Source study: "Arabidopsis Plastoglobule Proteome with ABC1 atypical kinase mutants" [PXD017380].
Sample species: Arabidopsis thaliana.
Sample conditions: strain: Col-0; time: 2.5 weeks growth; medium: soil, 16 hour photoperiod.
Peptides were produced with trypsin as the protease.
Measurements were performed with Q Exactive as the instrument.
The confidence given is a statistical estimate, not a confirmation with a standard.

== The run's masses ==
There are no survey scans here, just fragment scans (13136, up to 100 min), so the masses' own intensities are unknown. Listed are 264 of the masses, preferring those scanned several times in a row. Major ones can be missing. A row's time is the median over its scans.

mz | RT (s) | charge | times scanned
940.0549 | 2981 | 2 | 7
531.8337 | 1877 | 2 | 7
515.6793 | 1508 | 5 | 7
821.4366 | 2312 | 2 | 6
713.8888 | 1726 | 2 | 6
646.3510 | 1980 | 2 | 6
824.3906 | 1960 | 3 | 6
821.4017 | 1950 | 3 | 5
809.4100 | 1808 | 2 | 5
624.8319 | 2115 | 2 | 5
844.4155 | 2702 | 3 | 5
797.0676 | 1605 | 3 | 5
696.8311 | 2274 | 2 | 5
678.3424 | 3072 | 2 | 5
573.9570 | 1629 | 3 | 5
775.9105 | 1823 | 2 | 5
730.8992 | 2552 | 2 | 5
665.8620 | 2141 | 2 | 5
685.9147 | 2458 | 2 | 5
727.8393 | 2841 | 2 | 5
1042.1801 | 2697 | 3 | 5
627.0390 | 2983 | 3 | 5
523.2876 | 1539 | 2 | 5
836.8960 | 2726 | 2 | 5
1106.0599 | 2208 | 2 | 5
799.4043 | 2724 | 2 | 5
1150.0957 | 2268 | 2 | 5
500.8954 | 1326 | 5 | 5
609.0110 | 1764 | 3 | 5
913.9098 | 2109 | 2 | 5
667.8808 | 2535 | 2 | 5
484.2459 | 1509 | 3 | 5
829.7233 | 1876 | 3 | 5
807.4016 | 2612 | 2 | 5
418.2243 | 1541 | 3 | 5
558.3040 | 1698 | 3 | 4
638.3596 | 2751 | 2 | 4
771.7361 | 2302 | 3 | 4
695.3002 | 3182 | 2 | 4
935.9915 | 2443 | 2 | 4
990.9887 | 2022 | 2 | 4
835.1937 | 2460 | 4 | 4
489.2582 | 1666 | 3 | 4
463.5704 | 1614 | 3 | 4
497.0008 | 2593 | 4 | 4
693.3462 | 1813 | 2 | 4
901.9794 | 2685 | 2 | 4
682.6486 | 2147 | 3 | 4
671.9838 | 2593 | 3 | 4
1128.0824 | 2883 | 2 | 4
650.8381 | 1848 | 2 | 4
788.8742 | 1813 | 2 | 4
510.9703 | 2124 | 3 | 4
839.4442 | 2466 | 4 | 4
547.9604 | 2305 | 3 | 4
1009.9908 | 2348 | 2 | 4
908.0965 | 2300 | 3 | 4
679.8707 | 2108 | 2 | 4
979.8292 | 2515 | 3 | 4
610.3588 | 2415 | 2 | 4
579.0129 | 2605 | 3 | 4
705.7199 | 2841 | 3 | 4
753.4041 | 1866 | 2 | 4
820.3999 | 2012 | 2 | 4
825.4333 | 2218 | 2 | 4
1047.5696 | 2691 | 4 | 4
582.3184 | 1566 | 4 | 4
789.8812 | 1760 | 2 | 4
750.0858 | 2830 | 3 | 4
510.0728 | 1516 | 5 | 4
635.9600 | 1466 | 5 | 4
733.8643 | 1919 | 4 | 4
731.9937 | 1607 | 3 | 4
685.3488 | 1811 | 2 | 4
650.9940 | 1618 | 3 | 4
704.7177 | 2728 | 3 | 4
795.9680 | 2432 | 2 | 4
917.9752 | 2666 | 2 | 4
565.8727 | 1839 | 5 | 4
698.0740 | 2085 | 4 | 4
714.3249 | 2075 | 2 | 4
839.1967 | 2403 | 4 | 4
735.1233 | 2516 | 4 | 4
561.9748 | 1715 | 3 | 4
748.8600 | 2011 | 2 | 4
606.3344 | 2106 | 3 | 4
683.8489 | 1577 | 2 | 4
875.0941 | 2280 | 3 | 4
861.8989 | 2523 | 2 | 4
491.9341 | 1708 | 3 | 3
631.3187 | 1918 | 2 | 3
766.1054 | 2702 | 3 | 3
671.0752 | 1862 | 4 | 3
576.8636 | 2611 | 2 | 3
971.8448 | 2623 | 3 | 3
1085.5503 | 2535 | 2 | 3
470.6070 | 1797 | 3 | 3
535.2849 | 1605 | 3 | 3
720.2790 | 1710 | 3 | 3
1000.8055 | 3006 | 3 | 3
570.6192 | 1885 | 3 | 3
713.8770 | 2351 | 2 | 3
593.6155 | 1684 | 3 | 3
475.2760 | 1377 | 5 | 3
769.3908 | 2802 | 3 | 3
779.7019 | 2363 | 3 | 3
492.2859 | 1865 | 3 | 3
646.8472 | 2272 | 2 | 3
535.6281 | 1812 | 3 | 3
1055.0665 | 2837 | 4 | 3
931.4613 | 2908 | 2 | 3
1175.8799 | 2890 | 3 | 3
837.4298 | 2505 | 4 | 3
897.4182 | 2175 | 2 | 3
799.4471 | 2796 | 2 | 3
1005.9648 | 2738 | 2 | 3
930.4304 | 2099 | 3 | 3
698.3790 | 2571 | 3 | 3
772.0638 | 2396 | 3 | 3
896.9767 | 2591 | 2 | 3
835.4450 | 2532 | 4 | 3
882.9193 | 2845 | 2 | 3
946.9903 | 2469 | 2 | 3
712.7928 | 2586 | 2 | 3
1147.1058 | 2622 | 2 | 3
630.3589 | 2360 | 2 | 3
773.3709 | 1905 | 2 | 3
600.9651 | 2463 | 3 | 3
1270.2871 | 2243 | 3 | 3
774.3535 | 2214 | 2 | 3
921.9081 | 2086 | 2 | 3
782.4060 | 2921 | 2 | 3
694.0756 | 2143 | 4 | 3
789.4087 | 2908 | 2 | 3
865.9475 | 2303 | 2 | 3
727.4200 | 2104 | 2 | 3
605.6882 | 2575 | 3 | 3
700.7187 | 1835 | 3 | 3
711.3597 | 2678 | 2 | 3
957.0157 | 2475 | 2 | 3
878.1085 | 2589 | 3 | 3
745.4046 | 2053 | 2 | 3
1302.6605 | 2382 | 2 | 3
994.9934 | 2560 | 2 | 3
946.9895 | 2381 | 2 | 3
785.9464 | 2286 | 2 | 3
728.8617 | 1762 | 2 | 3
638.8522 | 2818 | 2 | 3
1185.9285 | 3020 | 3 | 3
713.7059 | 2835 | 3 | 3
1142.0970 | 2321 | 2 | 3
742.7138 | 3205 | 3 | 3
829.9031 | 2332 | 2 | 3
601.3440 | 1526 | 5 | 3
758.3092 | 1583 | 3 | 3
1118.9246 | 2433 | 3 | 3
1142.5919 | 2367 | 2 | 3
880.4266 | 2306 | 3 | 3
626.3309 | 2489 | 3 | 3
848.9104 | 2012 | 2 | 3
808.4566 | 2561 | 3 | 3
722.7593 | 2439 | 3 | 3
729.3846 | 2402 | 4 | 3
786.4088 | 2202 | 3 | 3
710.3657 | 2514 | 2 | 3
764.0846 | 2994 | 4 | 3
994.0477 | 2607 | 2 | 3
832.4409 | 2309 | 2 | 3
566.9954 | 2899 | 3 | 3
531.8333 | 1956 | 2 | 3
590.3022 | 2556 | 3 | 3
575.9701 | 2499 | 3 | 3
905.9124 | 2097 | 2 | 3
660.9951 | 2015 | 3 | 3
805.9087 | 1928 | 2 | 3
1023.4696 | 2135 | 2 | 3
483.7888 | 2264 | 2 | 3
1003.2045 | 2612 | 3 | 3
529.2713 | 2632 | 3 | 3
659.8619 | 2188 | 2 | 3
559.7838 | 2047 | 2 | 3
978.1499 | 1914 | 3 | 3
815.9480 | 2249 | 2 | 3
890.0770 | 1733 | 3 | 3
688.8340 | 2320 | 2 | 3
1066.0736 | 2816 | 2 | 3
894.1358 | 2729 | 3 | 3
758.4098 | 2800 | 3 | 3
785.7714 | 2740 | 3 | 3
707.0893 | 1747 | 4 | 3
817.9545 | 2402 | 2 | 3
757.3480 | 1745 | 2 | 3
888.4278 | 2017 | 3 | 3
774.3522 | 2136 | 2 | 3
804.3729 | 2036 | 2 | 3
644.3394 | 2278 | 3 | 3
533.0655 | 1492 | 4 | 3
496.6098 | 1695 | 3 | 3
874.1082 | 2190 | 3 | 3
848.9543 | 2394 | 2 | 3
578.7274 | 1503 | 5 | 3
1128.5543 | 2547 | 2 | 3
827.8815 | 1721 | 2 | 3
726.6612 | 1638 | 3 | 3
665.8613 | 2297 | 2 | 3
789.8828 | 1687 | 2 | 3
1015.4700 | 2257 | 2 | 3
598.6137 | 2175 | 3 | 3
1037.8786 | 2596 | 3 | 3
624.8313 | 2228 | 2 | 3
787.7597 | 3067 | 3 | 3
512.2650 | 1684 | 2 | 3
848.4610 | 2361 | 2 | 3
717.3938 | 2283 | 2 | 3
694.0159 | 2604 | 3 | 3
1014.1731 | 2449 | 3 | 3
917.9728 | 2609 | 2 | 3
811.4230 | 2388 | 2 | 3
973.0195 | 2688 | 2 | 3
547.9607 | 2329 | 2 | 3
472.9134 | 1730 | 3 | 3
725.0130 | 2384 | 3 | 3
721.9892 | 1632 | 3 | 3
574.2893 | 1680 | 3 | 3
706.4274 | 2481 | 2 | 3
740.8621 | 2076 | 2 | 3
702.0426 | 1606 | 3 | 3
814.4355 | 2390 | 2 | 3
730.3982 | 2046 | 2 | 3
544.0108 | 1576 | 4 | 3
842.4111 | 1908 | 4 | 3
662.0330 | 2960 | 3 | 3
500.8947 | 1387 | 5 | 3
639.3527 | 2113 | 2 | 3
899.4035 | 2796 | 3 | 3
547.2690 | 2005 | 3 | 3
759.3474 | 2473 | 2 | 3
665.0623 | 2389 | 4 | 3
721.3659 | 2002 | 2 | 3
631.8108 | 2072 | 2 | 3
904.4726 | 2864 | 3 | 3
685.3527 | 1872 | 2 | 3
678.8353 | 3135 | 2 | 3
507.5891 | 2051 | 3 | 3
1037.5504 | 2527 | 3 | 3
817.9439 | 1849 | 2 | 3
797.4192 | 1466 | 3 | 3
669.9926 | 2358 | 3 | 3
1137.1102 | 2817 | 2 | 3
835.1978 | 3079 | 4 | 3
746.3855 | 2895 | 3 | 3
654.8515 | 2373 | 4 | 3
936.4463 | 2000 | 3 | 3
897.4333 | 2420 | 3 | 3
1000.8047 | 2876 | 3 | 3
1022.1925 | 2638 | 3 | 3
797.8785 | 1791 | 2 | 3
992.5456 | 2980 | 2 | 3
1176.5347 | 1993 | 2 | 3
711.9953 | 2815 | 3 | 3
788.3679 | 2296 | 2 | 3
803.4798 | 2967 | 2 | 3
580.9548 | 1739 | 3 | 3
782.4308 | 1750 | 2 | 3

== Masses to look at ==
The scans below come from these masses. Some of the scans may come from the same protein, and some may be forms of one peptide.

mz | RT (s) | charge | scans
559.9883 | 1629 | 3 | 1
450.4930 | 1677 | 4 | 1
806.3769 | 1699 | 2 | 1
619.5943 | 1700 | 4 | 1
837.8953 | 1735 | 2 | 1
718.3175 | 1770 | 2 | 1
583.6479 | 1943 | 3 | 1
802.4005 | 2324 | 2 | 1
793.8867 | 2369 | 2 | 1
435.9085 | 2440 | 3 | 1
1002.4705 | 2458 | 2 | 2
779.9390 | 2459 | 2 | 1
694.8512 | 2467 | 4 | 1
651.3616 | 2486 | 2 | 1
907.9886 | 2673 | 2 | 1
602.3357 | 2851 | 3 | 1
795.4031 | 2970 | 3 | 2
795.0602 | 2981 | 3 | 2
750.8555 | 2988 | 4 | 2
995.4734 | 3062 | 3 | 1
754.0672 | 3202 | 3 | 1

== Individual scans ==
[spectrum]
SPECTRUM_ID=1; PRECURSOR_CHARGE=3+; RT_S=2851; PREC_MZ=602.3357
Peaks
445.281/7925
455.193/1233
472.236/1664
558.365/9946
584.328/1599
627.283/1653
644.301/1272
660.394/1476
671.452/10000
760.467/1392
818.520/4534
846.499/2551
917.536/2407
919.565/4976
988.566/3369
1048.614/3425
Best hit: GSNNVTALETFLLGAVAK 0.90
Source protein: Peroxisomal nicotinamide adenine dinucleotide carrier (PXN, O04200)
Assigned peaks:
* 445.281 = y(5)
* 558.365 = y(6)
* 671.452 = y(7)
* 818.520 = y(8)
* 919.565 = y(9)
* 1048.614 = y(10)
* 644.301 = b(7)
* 455.193 = b(5)-NH3
* 627.283 = b(7)-NH3

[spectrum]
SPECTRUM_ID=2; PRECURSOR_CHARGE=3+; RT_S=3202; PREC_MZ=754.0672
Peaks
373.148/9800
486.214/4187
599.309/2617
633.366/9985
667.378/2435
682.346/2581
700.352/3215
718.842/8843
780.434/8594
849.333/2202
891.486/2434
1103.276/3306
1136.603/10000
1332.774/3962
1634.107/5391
Best hit: [Acetyl]-SNELLTIDPVDLQFPFELK 0.90
Source protein: Vesicle-associated protein 1-2 (PVA12, Q9SHC8)
Assigned peaks:
* 633.366 = y(5)
* 780.434 = y(6)
* 1136.603 = y(9)
* 486.214 = b(4)
* 599.309 = b(5)
* 700.352 = b(6)
* 682.346 = b(6)-H2O

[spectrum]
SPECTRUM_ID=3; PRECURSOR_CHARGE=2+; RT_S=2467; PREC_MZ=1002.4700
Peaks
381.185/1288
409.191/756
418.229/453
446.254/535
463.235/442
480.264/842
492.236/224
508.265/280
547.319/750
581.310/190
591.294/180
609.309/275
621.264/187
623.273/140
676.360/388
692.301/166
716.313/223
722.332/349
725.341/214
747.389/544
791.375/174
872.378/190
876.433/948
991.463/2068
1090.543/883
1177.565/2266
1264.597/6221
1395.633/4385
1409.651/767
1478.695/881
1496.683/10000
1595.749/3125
Best hit: GFGFVTMSSVDEAETAVEK 0.99
Source protein: 31 kDa ribonucleoprotein, chloroplastic (CP31A, Q04836)
Assigned peaks:
* 446.254 = y(4)
* 547.319 = y(5)
* 676.360 = y(6)
* 747.389 = y(7)
* 876.433 = y(8)
* 991.463 = y(9)
* 1090.543 = y(10)
* 1177.565 = y(11)
* 1264.597 = y(12)
* 1395.633 = y(13)
* 1496.683 = y(14)
* 1595.749 = y(15)
* 409.191 = b(4)
* 508.265 = b(5)
* 609.309 = b(6)
* 1478.695 = y(14)-H2O
* 591.294 = b(6)-H2O
* 722.332 = b(7)-H2O
* 480.264 = a(5)
* 581.310 = a(6)

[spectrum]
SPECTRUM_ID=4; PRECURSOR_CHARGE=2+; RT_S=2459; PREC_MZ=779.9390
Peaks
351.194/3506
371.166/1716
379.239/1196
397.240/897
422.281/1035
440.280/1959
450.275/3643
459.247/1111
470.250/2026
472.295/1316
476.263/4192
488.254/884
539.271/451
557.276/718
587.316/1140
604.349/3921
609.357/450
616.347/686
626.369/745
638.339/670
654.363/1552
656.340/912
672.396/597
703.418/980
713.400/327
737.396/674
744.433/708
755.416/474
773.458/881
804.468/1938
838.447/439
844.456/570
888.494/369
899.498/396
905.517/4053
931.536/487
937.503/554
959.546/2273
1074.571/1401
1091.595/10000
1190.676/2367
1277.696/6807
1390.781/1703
Best hit: APISVWTTVKPFVN 0.99
Source protein: Mitochondrial dicarboxylate/tricarboxylate transporter DTC (DTC, Q9C5M0)
Assigned peaks:
* 604.349 = y(5)
* 703.418 = y(6)
* 804.468 = y(7)
* 905.517 = y(8)
* 1091.595 = y(9)
* 1277.696 = y(11)
* 1390.781 = y(12)
* 654.363 = b(6)
* 755.416 = b(7)
* 587.316 = y(5)-NH3
* 888.494 = y(8)-NH3
* 1074.571 = y(9)-NH3
* 450.275 = b(5)-H2O
* 737.396 = b(7)-H2O
* 838.447 = b(8)-H2O
* 626.369 = a(6)
* 472.295 = internal VKPF
* 488.254 = internal VWTT

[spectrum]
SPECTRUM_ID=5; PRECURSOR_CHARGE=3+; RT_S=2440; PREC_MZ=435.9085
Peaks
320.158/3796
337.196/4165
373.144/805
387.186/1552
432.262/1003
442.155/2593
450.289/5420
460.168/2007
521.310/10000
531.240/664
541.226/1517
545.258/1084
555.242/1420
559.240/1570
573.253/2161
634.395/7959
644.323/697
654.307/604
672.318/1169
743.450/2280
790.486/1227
Best hit: ISADEGVLALW[Trp->Kynurenin]K 0.40; alternatively anything else 0.60
Source protein: Mitochondrial dicarboxylate/tricarboxylate transporter DTC (DTC, Q9C5M0), if the peptide is right
Assigned peaks:
* 521.310 = y(4)
* 634.395 = y(5)
* 790.486 = y(7)
* 387.186 = b(4)
* 573.253 = b(6)
* 672.318 = b(7)
* 320.158 = y(2)-NH3
* 432.262 = y(3)-H2O
* 555.242 = b(6)-H2O
* 654.307 = b(7)-H2O
* 545.258 = a(6)
* 644.323 = a(7)

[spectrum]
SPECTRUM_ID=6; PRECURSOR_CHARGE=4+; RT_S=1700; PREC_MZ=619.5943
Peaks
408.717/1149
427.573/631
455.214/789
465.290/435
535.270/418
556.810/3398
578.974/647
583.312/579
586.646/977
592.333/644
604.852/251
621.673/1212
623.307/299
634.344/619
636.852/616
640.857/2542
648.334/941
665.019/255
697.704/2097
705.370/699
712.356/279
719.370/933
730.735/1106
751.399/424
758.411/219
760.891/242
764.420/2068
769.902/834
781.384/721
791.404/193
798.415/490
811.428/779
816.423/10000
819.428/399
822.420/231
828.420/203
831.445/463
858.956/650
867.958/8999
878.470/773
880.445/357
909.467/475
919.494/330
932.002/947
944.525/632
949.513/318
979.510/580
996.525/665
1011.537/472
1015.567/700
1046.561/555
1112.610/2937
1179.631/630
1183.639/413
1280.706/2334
Best hit: ALTVVEKPVEEPAPAKPASASLDR 0.99
Source protein: Uncharacterized protein At3g61260 (At3g61260, Q9M2D8)
Assigned peaks:
* 648.334 = y(6)
* 719.370 = y(7)
* 816.423 = y(8)
* 408.717 = y(8)++
* 944.525 = y(9)
* 1015.567 = y(10)
* 1112.610 = y(11)
* 556.810 = y(11)++
* 1183.639 = y(12)
* 592.333 = y(12)++
* 1280.706 = y(13)
* 640.857 = y(13)++
* 427.573 = y(13)+++
* 705.370 = y(14)++
* 769.902 = y(15)++
* 819.428 = y(16)++
* 867.958 = y(17)++
* 578.974 = y(17)+++
* 932.002 = y(18)++
* 621.673 = y(18)+++
* 996.525 = y(19)++
* 697.704 = y(20)+++
* 730.735 = y(21)+++
* 764.420 = y(22)+++
* 798.415 = y(8)-H2O
* 583.312 = y(12)-H2O++
* 760.891 = y(15)-H2O++
* 858.956 = y(17)-H2O++
* 949.513 = b(19)-NH3++
* 455.214 = internal PVEE
* 623.307 = internal PVEEPA

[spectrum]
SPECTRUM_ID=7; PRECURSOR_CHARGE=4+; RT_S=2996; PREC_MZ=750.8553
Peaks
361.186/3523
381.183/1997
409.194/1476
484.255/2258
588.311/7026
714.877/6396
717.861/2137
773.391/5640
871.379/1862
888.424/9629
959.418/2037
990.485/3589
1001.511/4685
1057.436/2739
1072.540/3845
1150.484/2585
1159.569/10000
Best hit: GFGFVTM[Oxidation]SDVDELNEAISALDGQNLEGR 0.90
Source protein: 31 kDa ribonucleoprotein, chloroplastic (CP31A, Q04836)
Assigned peaks:
* 361.186 = y(3)
* 588.311 = y(5)
* 773.391 = y(7)
* 888.424 = y(8)
* 1001.511 = y(9)
* 1072.540 = y(10)
* 1159.569 = y(11)
* 409.194 = b(4)
* 871.379 = y(8)-NH3

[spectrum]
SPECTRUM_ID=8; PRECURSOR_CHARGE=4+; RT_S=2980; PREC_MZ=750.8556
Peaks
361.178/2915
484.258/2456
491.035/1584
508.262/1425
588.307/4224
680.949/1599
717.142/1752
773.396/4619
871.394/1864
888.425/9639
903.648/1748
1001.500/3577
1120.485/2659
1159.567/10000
The same precursor as scan 7 and at about the same time. Shared peaks include scan 7's y(3), y(5), y(7), y(8), y(9) and y(11).
Best hit: GFGFVTM[Oxidation]SDVDELNEAISALDGQNLEGR 0.90
Source protein: 31 kDa ribonucleoprotein, chloroplastic (CP31A, Q04836)
Assigned peaks:
* 361.178 = y(3)
* 588.307 = y(5)
* 773.396 = y(7)
* 888.425 = y(8)
* 1001.500 = y(9)
* 1159.567 = y(11)
* 508.262 = b(5)
* 871.394 = y(8)-NH3

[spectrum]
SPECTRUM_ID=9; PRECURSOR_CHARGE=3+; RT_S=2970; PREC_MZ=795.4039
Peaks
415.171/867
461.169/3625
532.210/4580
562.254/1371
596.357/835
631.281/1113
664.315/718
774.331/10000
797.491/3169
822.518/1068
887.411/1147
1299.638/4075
Best hit: [Gln->pyro-Glu]-QYADAVIEVLPTTLIPDDNEGK 0.90
Source protein: Phosphoribulokinase, chloroplastic (At1g32060, P25697)
Assigned peaks:
* 562.254 = y(5)
* 774.331 = y(7)
* 887.411 = y(8)
* 1299.638 = y(12)
* 461.169 = b(4)
* 532.210 = b(5)
* 631.281 = b(6)

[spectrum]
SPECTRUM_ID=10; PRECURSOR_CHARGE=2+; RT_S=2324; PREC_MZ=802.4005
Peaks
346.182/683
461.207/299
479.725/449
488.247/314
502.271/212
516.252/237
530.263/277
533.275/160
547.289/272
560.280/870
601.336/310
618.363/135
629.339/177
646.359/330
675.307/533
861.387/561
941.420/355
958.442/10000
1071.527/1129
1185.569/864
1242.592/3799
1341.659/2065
Best hit: VYVGNLPWDVDNGR 0.99
Source protein: 31 kDa ribonucleoprotein, chloroplastic (CP31A, Q04836)
Assigned peaks:
* 346.182 = y(3)
* 461.207 = y(4)
* 560.280 = y(5)
* 675.307 = y(6)
* 861.387 = y(7)
* 958.442 = y(8)
* 479.725 = y(8)++
* 1071.527 = y(9)
* 1185.569 = y(10)
* 1242.592 = y(11)
* 1341.659 = y(12)
* 533.275 = b(5)
* 646.359 = b(6)
* 941.420 = y(8)-NH3
* 516.252 = b(5)-NH3
* 618.363 = a(6)

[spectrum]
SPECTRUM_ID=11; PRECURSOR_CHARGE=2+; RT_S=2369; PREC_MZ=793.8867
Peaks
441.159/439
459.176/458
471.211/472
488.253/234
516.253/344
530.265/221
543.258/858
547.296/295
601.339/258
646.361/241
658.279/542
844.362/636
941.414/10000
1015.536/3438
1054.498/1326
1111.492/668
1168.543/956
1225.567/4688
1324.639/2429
Against scan 10, this peptide measures about 17.03 Da lighter. Shared peaks include scan 10's b(6). Moved by the same mass, divided by the ion's charge: that scan's y(5) to 543.258, y(6) to 658.279, y(7) to 844.362, y(8) to 941.414, y(8)++ to 471.211.
Best hit: VYVGNLPWDVDN[Ammonia-loss]GR 0.70; alternatively anything else 0.30
Source protein: 31 kDa ribonucleoprotein, chloroplastic (CP31A, Q04836), if the peptide is right
Assigned peaks:
* 543.258 = y(5)
* 658.279 = y(6)
* 844.362 = y(7)
* 941.414 = y(8)
* 471.211 = y(8)++
* 1054.498 = y(9)
* 1168.543 = y(10)
* 1225.567 = y(11)
* 1324.639 = y(12)
* 646.361 = b(6)
* 516.253 = b(5)-NH3

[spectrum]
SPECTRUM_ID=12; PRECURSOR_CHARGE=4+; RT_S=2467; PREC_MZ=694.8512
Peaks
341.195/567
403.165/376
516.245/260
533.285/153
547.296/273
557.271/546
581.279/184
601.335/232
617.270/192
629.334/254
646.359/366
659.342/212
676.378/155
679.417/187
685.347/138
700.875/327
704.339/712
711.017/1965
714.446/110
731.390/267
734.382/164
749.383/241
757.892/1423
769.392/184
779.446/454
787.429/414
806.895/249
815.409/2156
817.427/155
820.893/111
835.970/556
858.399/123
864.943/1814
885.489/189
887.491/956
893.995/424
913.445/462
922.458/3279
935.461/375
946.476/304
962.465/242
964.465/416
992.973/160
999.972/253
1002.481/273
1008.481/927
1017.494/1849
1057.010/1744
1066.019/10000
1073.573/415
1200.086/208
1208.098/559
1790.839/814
Best hit: VYVGNLPW[Trp->Kynurenin]DVDNGRLEQLFSEHGK 0.90
Source protein: 31 kDa ribonucleoprotein, chloroplastic (CP31A, Q04836)
Assigned peaks:
* 341.195 = y(3)
* 557.271 = y(5)
* 704.339 = y(6)
* 817.427 = y(7)
* 700.875 = y(12)++
* 757.892 = y(13)++
* 815.409 = y(14)++
* 864.943 = y(15)++
* 922.458 = y(16)++
* 1017.494 = y(17)++
* 1066.019 = y(18)++
* 711.017 = y(18)+++
* 1208.098 = y(21)++
* 646.359 = b(6)
* 749.383 = y(13)-NH3++
* 806.895 = y(14)-NH3++
* 913.445 = y(16)-H2O++
* 1008.481 = y(17)-H2O++
* 1057.010 = y(18)-H2O++
* 516.245 = b(5)-NH3
* 629.334 = b(6)-NH3
* 403.165 = internal PW[Trp->Kynurenin]D

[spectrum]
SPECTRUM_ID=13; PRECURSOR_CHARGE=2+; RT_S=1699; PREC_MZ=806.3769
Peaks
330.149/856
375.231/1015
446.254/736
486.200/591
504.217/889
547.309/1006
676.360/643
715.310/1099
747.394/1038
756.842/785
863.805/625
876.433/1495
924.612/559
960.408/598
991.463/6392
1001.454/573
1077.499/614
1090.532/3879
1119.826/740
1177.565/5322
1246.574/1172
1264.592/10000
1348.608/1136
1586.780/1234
Against scan 3, the neutral mass is about 392.19 Da lighter. The peaks in common include that scan's y(5), y(6), y(7), y(8), y(9), y(10), y(11) and y(12).
Best hit: VTM[Oxidation]SSVDEAETAVEK 0.99
Source protein: 31 kDa ribonucleoprotein, chloroplastic (CP31A, Q04836)
Assigned peaks:
* 375.231 = y(3)
* 446.254 = y(4)
* 547.309 = y(5)
* 676.360 = y(6)
* 747.394 = y(7)
* 876.433 = y(8)
* 991.463 = y(9)
* 1090.532 = y(10)
* 1177.565 = y(11)
* 1264.592 = y(12)
* 756.842 = y(14)++
* 1246.574 = y(12)-H2O
* 330.149 = b(3)-H2O
* 504.217 = b(5)-H2O
* 1001.454 = b(10)-CH4SO

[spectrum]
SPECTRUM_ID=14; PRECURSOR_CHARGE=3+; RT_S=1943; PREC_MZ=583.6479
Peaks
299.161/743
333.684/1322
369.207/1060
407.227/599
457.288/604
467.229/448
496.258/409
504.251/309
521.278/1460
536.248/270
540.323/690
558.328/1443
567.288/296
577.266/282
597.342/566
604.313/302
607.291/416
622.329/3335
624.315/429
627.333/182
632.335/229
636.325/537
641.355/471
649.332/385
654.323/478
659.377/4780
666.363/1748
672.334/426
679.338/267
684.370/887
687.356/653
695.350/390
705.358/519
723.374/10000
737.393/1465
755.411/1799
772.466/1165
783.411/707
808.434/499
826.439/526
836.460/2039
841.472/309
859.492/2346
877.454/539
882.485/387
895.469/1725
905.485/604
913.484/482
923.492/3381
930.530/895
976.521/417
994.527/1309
Best hit: IQLGQGSAASITTNM[Oxidation]LK 0.99
Source protein: Mitochondrial dicarboxylate/tricarboxylate transporter DTC (DTC, Q9C5M0)
Assigned peaks:
* 407.227 = y(3)
* 521.278 = y(4)
* 622.329 = y(5)
* 723.374 = y(6)
* 836.460 = y(7)
* 923.492 = y(8)
* 994.527 = y(9)
* 540.323 = b(5)
* 597.342 = b(6)
* 684.370 = b(7)
* 755.411 = b(8)
* 826.439 = b(9)
* 913.484 = b(10)
* 504.251 = y(4)-NH3
* 558.328 = y(5)-CH4SO
* 604.313 = y(5)-H2O
* 659.377 = y(6)-CH4SO
* 705.358 = y(6)-H2O
* 772.466 = y(7)-CH4SO
* 859.492 = y(8)-CH4SO
* 905.485 = y(8)-H2O
* 930.530 = y(9)-CH4SO
* 976.521 = y(9)-H2O
* 666.363 = b(7)-H2O
* 737.393 = b(8)-H2O
* 808.434 = b(9)-H2O
* 895.469 = b(10)-H2O

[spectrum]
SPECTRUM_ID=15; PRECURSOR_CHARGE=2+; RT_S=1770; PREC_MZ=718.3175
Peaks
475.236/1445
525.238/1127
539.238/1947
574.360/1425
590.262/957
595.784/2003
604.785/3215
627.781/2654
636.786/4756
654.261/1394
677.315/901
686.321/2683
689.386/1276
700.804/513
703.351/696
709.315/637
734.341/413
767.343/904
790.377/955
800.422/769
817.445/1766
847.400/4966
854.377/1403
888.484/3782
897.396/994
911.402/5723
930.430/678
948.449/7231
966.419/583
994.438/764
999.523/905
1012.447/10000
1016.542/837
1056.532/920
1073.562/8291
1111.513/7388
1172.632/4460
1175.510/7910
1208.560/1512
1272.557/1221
Best hit: YPYTGSLDC[Propionamide]AM[Oxidation]K 0.75; alternatively anything else 0.25
Source protein: Mitochondrial dicarboxylate/tricarboxylate transporter DTC (DTC, Q9C5M0), if the peptide is right
Assigned peaks:
* 539.238 = y(4)
* 654.261 = y(5)
* 767.343 = y(6)
* 854.377 = y(7)
* 911.402 = y(8)
* 1012.447 = y(9)
* 1175.510 = y(10)
* 1272.557 = y(11)
* 636.786 = y(11)++
* 525.238 = b(4)
* 897.396 = b(8)
* 475.236 = y(4)-CH4SO
* 590.262 = y(5)-CH4SO
* 703.351 = y(6)-CH4SO
* 790.377 = y(7)-CH4SO
* 847.400 = y(8)-CH4SO
* 948.449 = y(9)-CH4SO
* 994.438 = y(9)-H2O
* 1111.513 = y(10)-CH4SO
* 1208.560 = y(11)-CH4SO
* 604.785 = y(11)-CH4SO++
* 627.781 = y(11)-H2O++
* 686.321 = prec-CH4SO++
* 709.315 = prec-H2O++

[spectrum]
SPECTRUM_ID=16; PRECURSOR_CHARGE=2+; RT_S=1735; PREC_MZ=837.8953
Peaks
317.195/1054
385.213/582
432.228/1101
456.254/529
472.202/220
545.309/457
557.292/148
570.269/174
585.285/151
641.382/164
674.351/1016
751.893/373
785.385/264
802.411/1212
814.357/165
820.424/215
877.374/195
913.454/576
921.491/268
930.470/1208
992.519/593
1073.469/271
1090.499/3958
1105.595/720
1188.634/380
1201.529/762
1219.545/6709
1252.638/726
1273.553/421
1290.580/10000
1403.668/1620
Best hit: AAEIAEC[Carbamidomethyl]QQEIDAAR 0.99
Source protein: Homer protein (AXX17_At4g27900, A0A178UWF6)
Assigned peaks:
* 317.195 = y(3)
* 432.228 = y(4)
* 545.309 = y(5)
* 674.351 = y(6)
* 802.411 = y(7)
* 930.470 = y(8)
* 1090.499 = y(9)
* 1219.545 = y(10)
* 1290.580 = y(11)
* 1403.668 = y(12)
* 385.213 = b(4)
* 456.254 = b(5)
* 585.285 = b(6)
* 785.385 = y(7)-NH3
* 913.454 = y(8)-NH3
* 1073.469 = y(9)-NH3
* 1201.529 = y(10)-H2O
* 1273.553 = y(11)-NH3

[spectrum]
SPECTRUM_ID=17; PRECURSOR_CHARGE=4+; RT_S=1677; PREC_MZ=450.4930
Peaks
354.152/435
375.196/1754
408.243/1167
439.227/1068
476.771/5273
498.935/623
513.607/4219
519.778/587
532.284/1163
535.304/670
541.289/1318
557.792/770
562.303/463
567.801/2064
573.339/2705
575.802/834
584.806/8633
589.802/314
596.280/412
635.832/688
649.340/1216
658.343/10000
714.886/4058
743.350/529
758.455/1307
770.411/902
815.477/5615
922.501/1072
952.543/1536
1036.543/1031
Best hit: LEQLFSEHGK[Carbamidomethyl]VVEAR 0.85; alternatively LEQLFSEH[Carbamidomethyl]GKVVEAR 0.05
The peaks do not settle the modification site.
Source protein: 31 kDa ribonucleoprotein, chloroplastic (CP31A, Q04836)
Assigned peaks (first sequence):
* 375.196 = y(3)
* 573.339 = y(5)
* 758.455 = y(6)
* 815.477 = y(7)
* 408.243 = y(7)++
* 952.543 = y(8)
* 476.771 = y(8)++
* 541.289 = y(9)++
* 584.806 = y(10)++
* 658.343 = y(11)++
* 439.227 = y(11)+++
* 714.886 = y(12)++
* 532.284 = y(9)-H2O++
* 575.802 = y(10)-H2O++
* 649.340 = y(11)-H2O++
* 770.411 = y(13)-NH3++

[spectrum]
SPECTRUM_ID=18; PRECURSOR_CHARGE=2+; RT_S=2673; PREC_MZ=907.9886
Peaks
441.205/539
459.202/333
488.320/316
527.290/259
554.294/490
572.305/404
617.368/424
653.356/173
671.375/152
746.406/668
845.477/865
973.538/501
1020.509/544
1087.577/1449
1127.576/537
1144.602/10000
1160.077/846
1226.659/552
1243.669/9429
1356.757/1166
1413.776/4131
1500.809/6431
Best hit: NSLSGIVGNQVEELLSR 0.99
Source protein: Homer protein (AXX17_At4g27900, A0A178UWF6)
Assigned peaks:
* 488.320 = y(4)
* 617.368 = y(5)
* 746.406 = y(6)
* 845.477 = y(7)
* 973.538 = y(8)
* 1087.577 = y(9)
* 1144.602 = y(10)
* 1243.669 = y(11)
* 1356.757 = y(12)
* 1413.776 = y(13)
* 1500.809 = y(14)
* 572.305 = b(6)
* 671.375 = b(7)
* 1127.576 = y(10)-NH3
* 554.294 = b(6)-H2O

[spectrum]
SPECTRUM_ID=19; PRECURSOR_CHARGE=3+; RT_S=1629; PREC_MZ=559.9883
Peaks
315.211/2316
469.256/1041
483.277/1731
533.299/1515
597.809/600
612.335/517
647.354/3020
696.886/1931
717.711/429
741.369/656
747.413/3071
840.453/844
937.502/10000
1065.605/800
Best hit: ALTVVEKPVEEPAPAK 0.99
Source protein: Uncharacterized protein At3g61260 (At3g61260, Q9M2D8)
Assigned peaks:
* 612.335 = y(6)
* 741.369 = y(7)
* 840.453 = y(8)
* 937.502 = y(9)
* 469.256 = y(9)++
* 1065.605 = y(10)
* 533.299 = y(10)++
* 647.354 = y(12)++
* 696.886 = y(13)++
* 747.413 = y(14)++

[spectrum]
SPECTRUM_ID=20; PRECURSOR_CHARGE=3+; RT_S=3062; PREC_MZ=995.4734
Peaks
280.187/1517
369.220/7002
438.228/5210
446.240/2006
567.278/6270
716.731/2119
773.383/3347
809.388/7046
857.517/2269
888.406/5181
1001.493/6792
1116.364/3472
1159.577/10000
Relative to scan 7, this peptide measures about 15.99 Da lighter. The peaks in common include that scan's y(7), y(8), y(9) and y(11).
Best hit: GFGFVTMSDVDELNEAISALDGQNLEGR 0.60; alternatively anything else 0.40
Source protein: 31 kDa ribonucleoprotein, chloroplastic (CP31A, Q04836), if the peptide is right
Assigned peaks:
* 773.383 = y(7)
* 888.406 = y(8)
* 1001.493 = y(9)
* 1159.577 = y(11)

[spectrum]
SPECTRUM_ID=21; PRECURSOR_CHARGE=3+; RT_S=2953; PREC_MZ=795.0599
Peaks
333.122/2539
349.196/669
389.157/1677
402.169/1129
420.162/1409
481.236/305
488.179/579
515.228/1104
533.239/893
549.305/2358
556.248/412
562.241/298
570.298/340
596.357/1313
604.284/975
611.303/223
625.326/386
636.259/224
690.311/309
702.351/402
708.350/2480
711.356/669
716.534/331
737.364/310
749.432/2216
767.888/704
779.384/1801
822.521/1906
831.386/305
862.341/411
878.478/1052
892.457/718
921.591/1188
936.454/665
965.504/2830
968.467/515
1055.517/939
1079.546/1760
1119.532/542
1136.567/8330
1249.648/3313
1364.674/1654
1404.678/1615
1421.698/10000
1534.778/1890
Best hit: unknown

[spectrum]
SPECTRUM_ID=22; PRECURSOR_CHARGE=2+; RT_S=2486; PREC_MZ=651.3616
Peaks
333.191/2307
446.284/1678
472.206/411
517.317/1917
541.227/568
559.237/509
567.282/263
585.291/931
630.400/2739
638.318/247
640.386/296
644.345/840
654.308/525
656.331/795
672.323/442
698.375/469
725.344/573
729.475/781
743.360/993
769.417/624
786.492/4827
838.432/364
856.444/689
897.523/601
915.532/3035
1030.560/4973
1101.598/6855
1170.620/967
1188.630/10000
Best hit: ISADEGVLALWK 0.99
Source protein: Mitochondrial dicarboxylate/tricarboxylate transporter DTC (DTC, Q9C5M0)
Assigned peaks:
* 333.191 = y(2)
* 517.317 = y(4)
* 630.400 = y(5)
* 729.475 = y(6)
* 786.492 = y(7)
* 915.532 = y(8)
* 1030.560 = y(9)
* 1101.598 = y(10)
* 1188.630 = y(11)
* 672.323 = b(7)
* 856.444 = b(9)
* 897.523 = y(8)-H2O
* 1170.620 = y(11)-H2O
* 654.308 = b(7)-H2O
* 838.432 = b(9)-H2O

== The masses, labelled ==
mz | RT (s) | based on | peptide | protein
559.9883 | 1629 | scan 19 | ALTVVEKPVEEPAPAK | At3g61260
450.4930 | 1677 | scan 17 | LEQLFSEHGK[Carbamidomethyl]VVEAR (site uncertain) | CP31A
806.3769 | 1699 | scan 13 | VTM[Oxidation]SSVDEAETAVEK | CP31A
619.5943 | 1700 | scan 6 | ALTVVEKPVEEPAPAKPASASLDR | At3g61260
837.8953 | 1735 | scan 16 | AAEIAEC[Carbamidomethyl]QQEIDAAR | Homer protein (A0A178UWF6)
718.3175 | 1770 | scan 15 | YPYTGSLDC[Propionamide]AM[Oxidation]K (uncertain) | DTC, if the peptide is right
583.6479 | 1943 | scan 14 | IQLGQGSAASITTNM[Oxidation]LK | DTC
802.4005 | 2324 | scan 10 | VYVGNLPWDVDNGR | CP31A
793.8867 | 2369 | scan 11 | VYVGNLPWDVDN[Ammonia-loss]GR (uncertain) | CP31A, if the peptide is right
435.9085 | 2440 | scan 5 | ISADEGVLALW[Trp->Kynurenin]K (only a guess) | DTC, if the peptide is right
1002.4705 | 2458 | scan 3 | GFGFVTMSSVDEAETAVEK | CP31A
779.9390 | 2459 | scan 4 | APISVWTTVKPFVN | DTC
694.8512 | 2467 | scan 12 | VYVGNLPW[Trp->Kynurenin]DVDNGRLEQLFSEHGK | CP31A
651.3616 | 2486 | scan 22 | ISADEGVLALWK | DTC
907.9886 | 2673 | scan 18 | NSLSGIVGNQVEELLSR | Homer protein (A0A178UWF6)
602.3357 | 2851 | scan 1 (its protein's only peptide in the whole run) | GSNNVTALETFLLGAVAK | PXN (rests on one peptide)
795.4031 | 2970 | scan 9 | [Gln->pyro-Glu]-QYADAVIEVLPTTLIPDDNEGK | At1g32060
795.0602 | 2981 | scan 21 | unknown | -
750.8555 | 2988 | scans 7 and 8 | GFGFVTM[Oxidation]SDVDELNEAISALDGQNLEGR | CP31A
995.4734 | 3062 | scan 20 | GFGFVTMSDVDELNEAISALDGQNLEGR (uncertain) | CP31A, if the peptide is right
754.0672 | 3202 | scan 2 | [Acetyl]-SNELLTIDPVDLQFPFELK | PVA12

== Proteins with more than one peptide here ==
- Scans 3, 7, 8, 10, 12, 13 and 17: 6 peptides of 31 kDa ribonucleoprotein, chloroplastic (CP31A, Q04836). These scans cover residues 192-210, 246-274 and 286-313 of its 329 residues. Scans 11 and 20 may belong here too.
- Scans 4, 14 and 22: 3 peptides of Mitochondrial dicarboxylate/tricarboxylate transporter DTC (DTC, Q9C5M0). These scans cover residues 7-20, 42-58 and 157-168 of its 298 residues. Scans 5 and 15 may belong here too.
- Scans 6 and 19: 2 peptides of Uncharacterized protein At3g61260 (At3g61260, Q9M2D8). These scans cover residues 68-91 of its 212 residues.
- Scans 16 and 18: 2 peptides of Homer protein (AXX17_At4g27900, A0A178UWF6). These scans cover residues 63-79 and 127-141 of its 308 residues.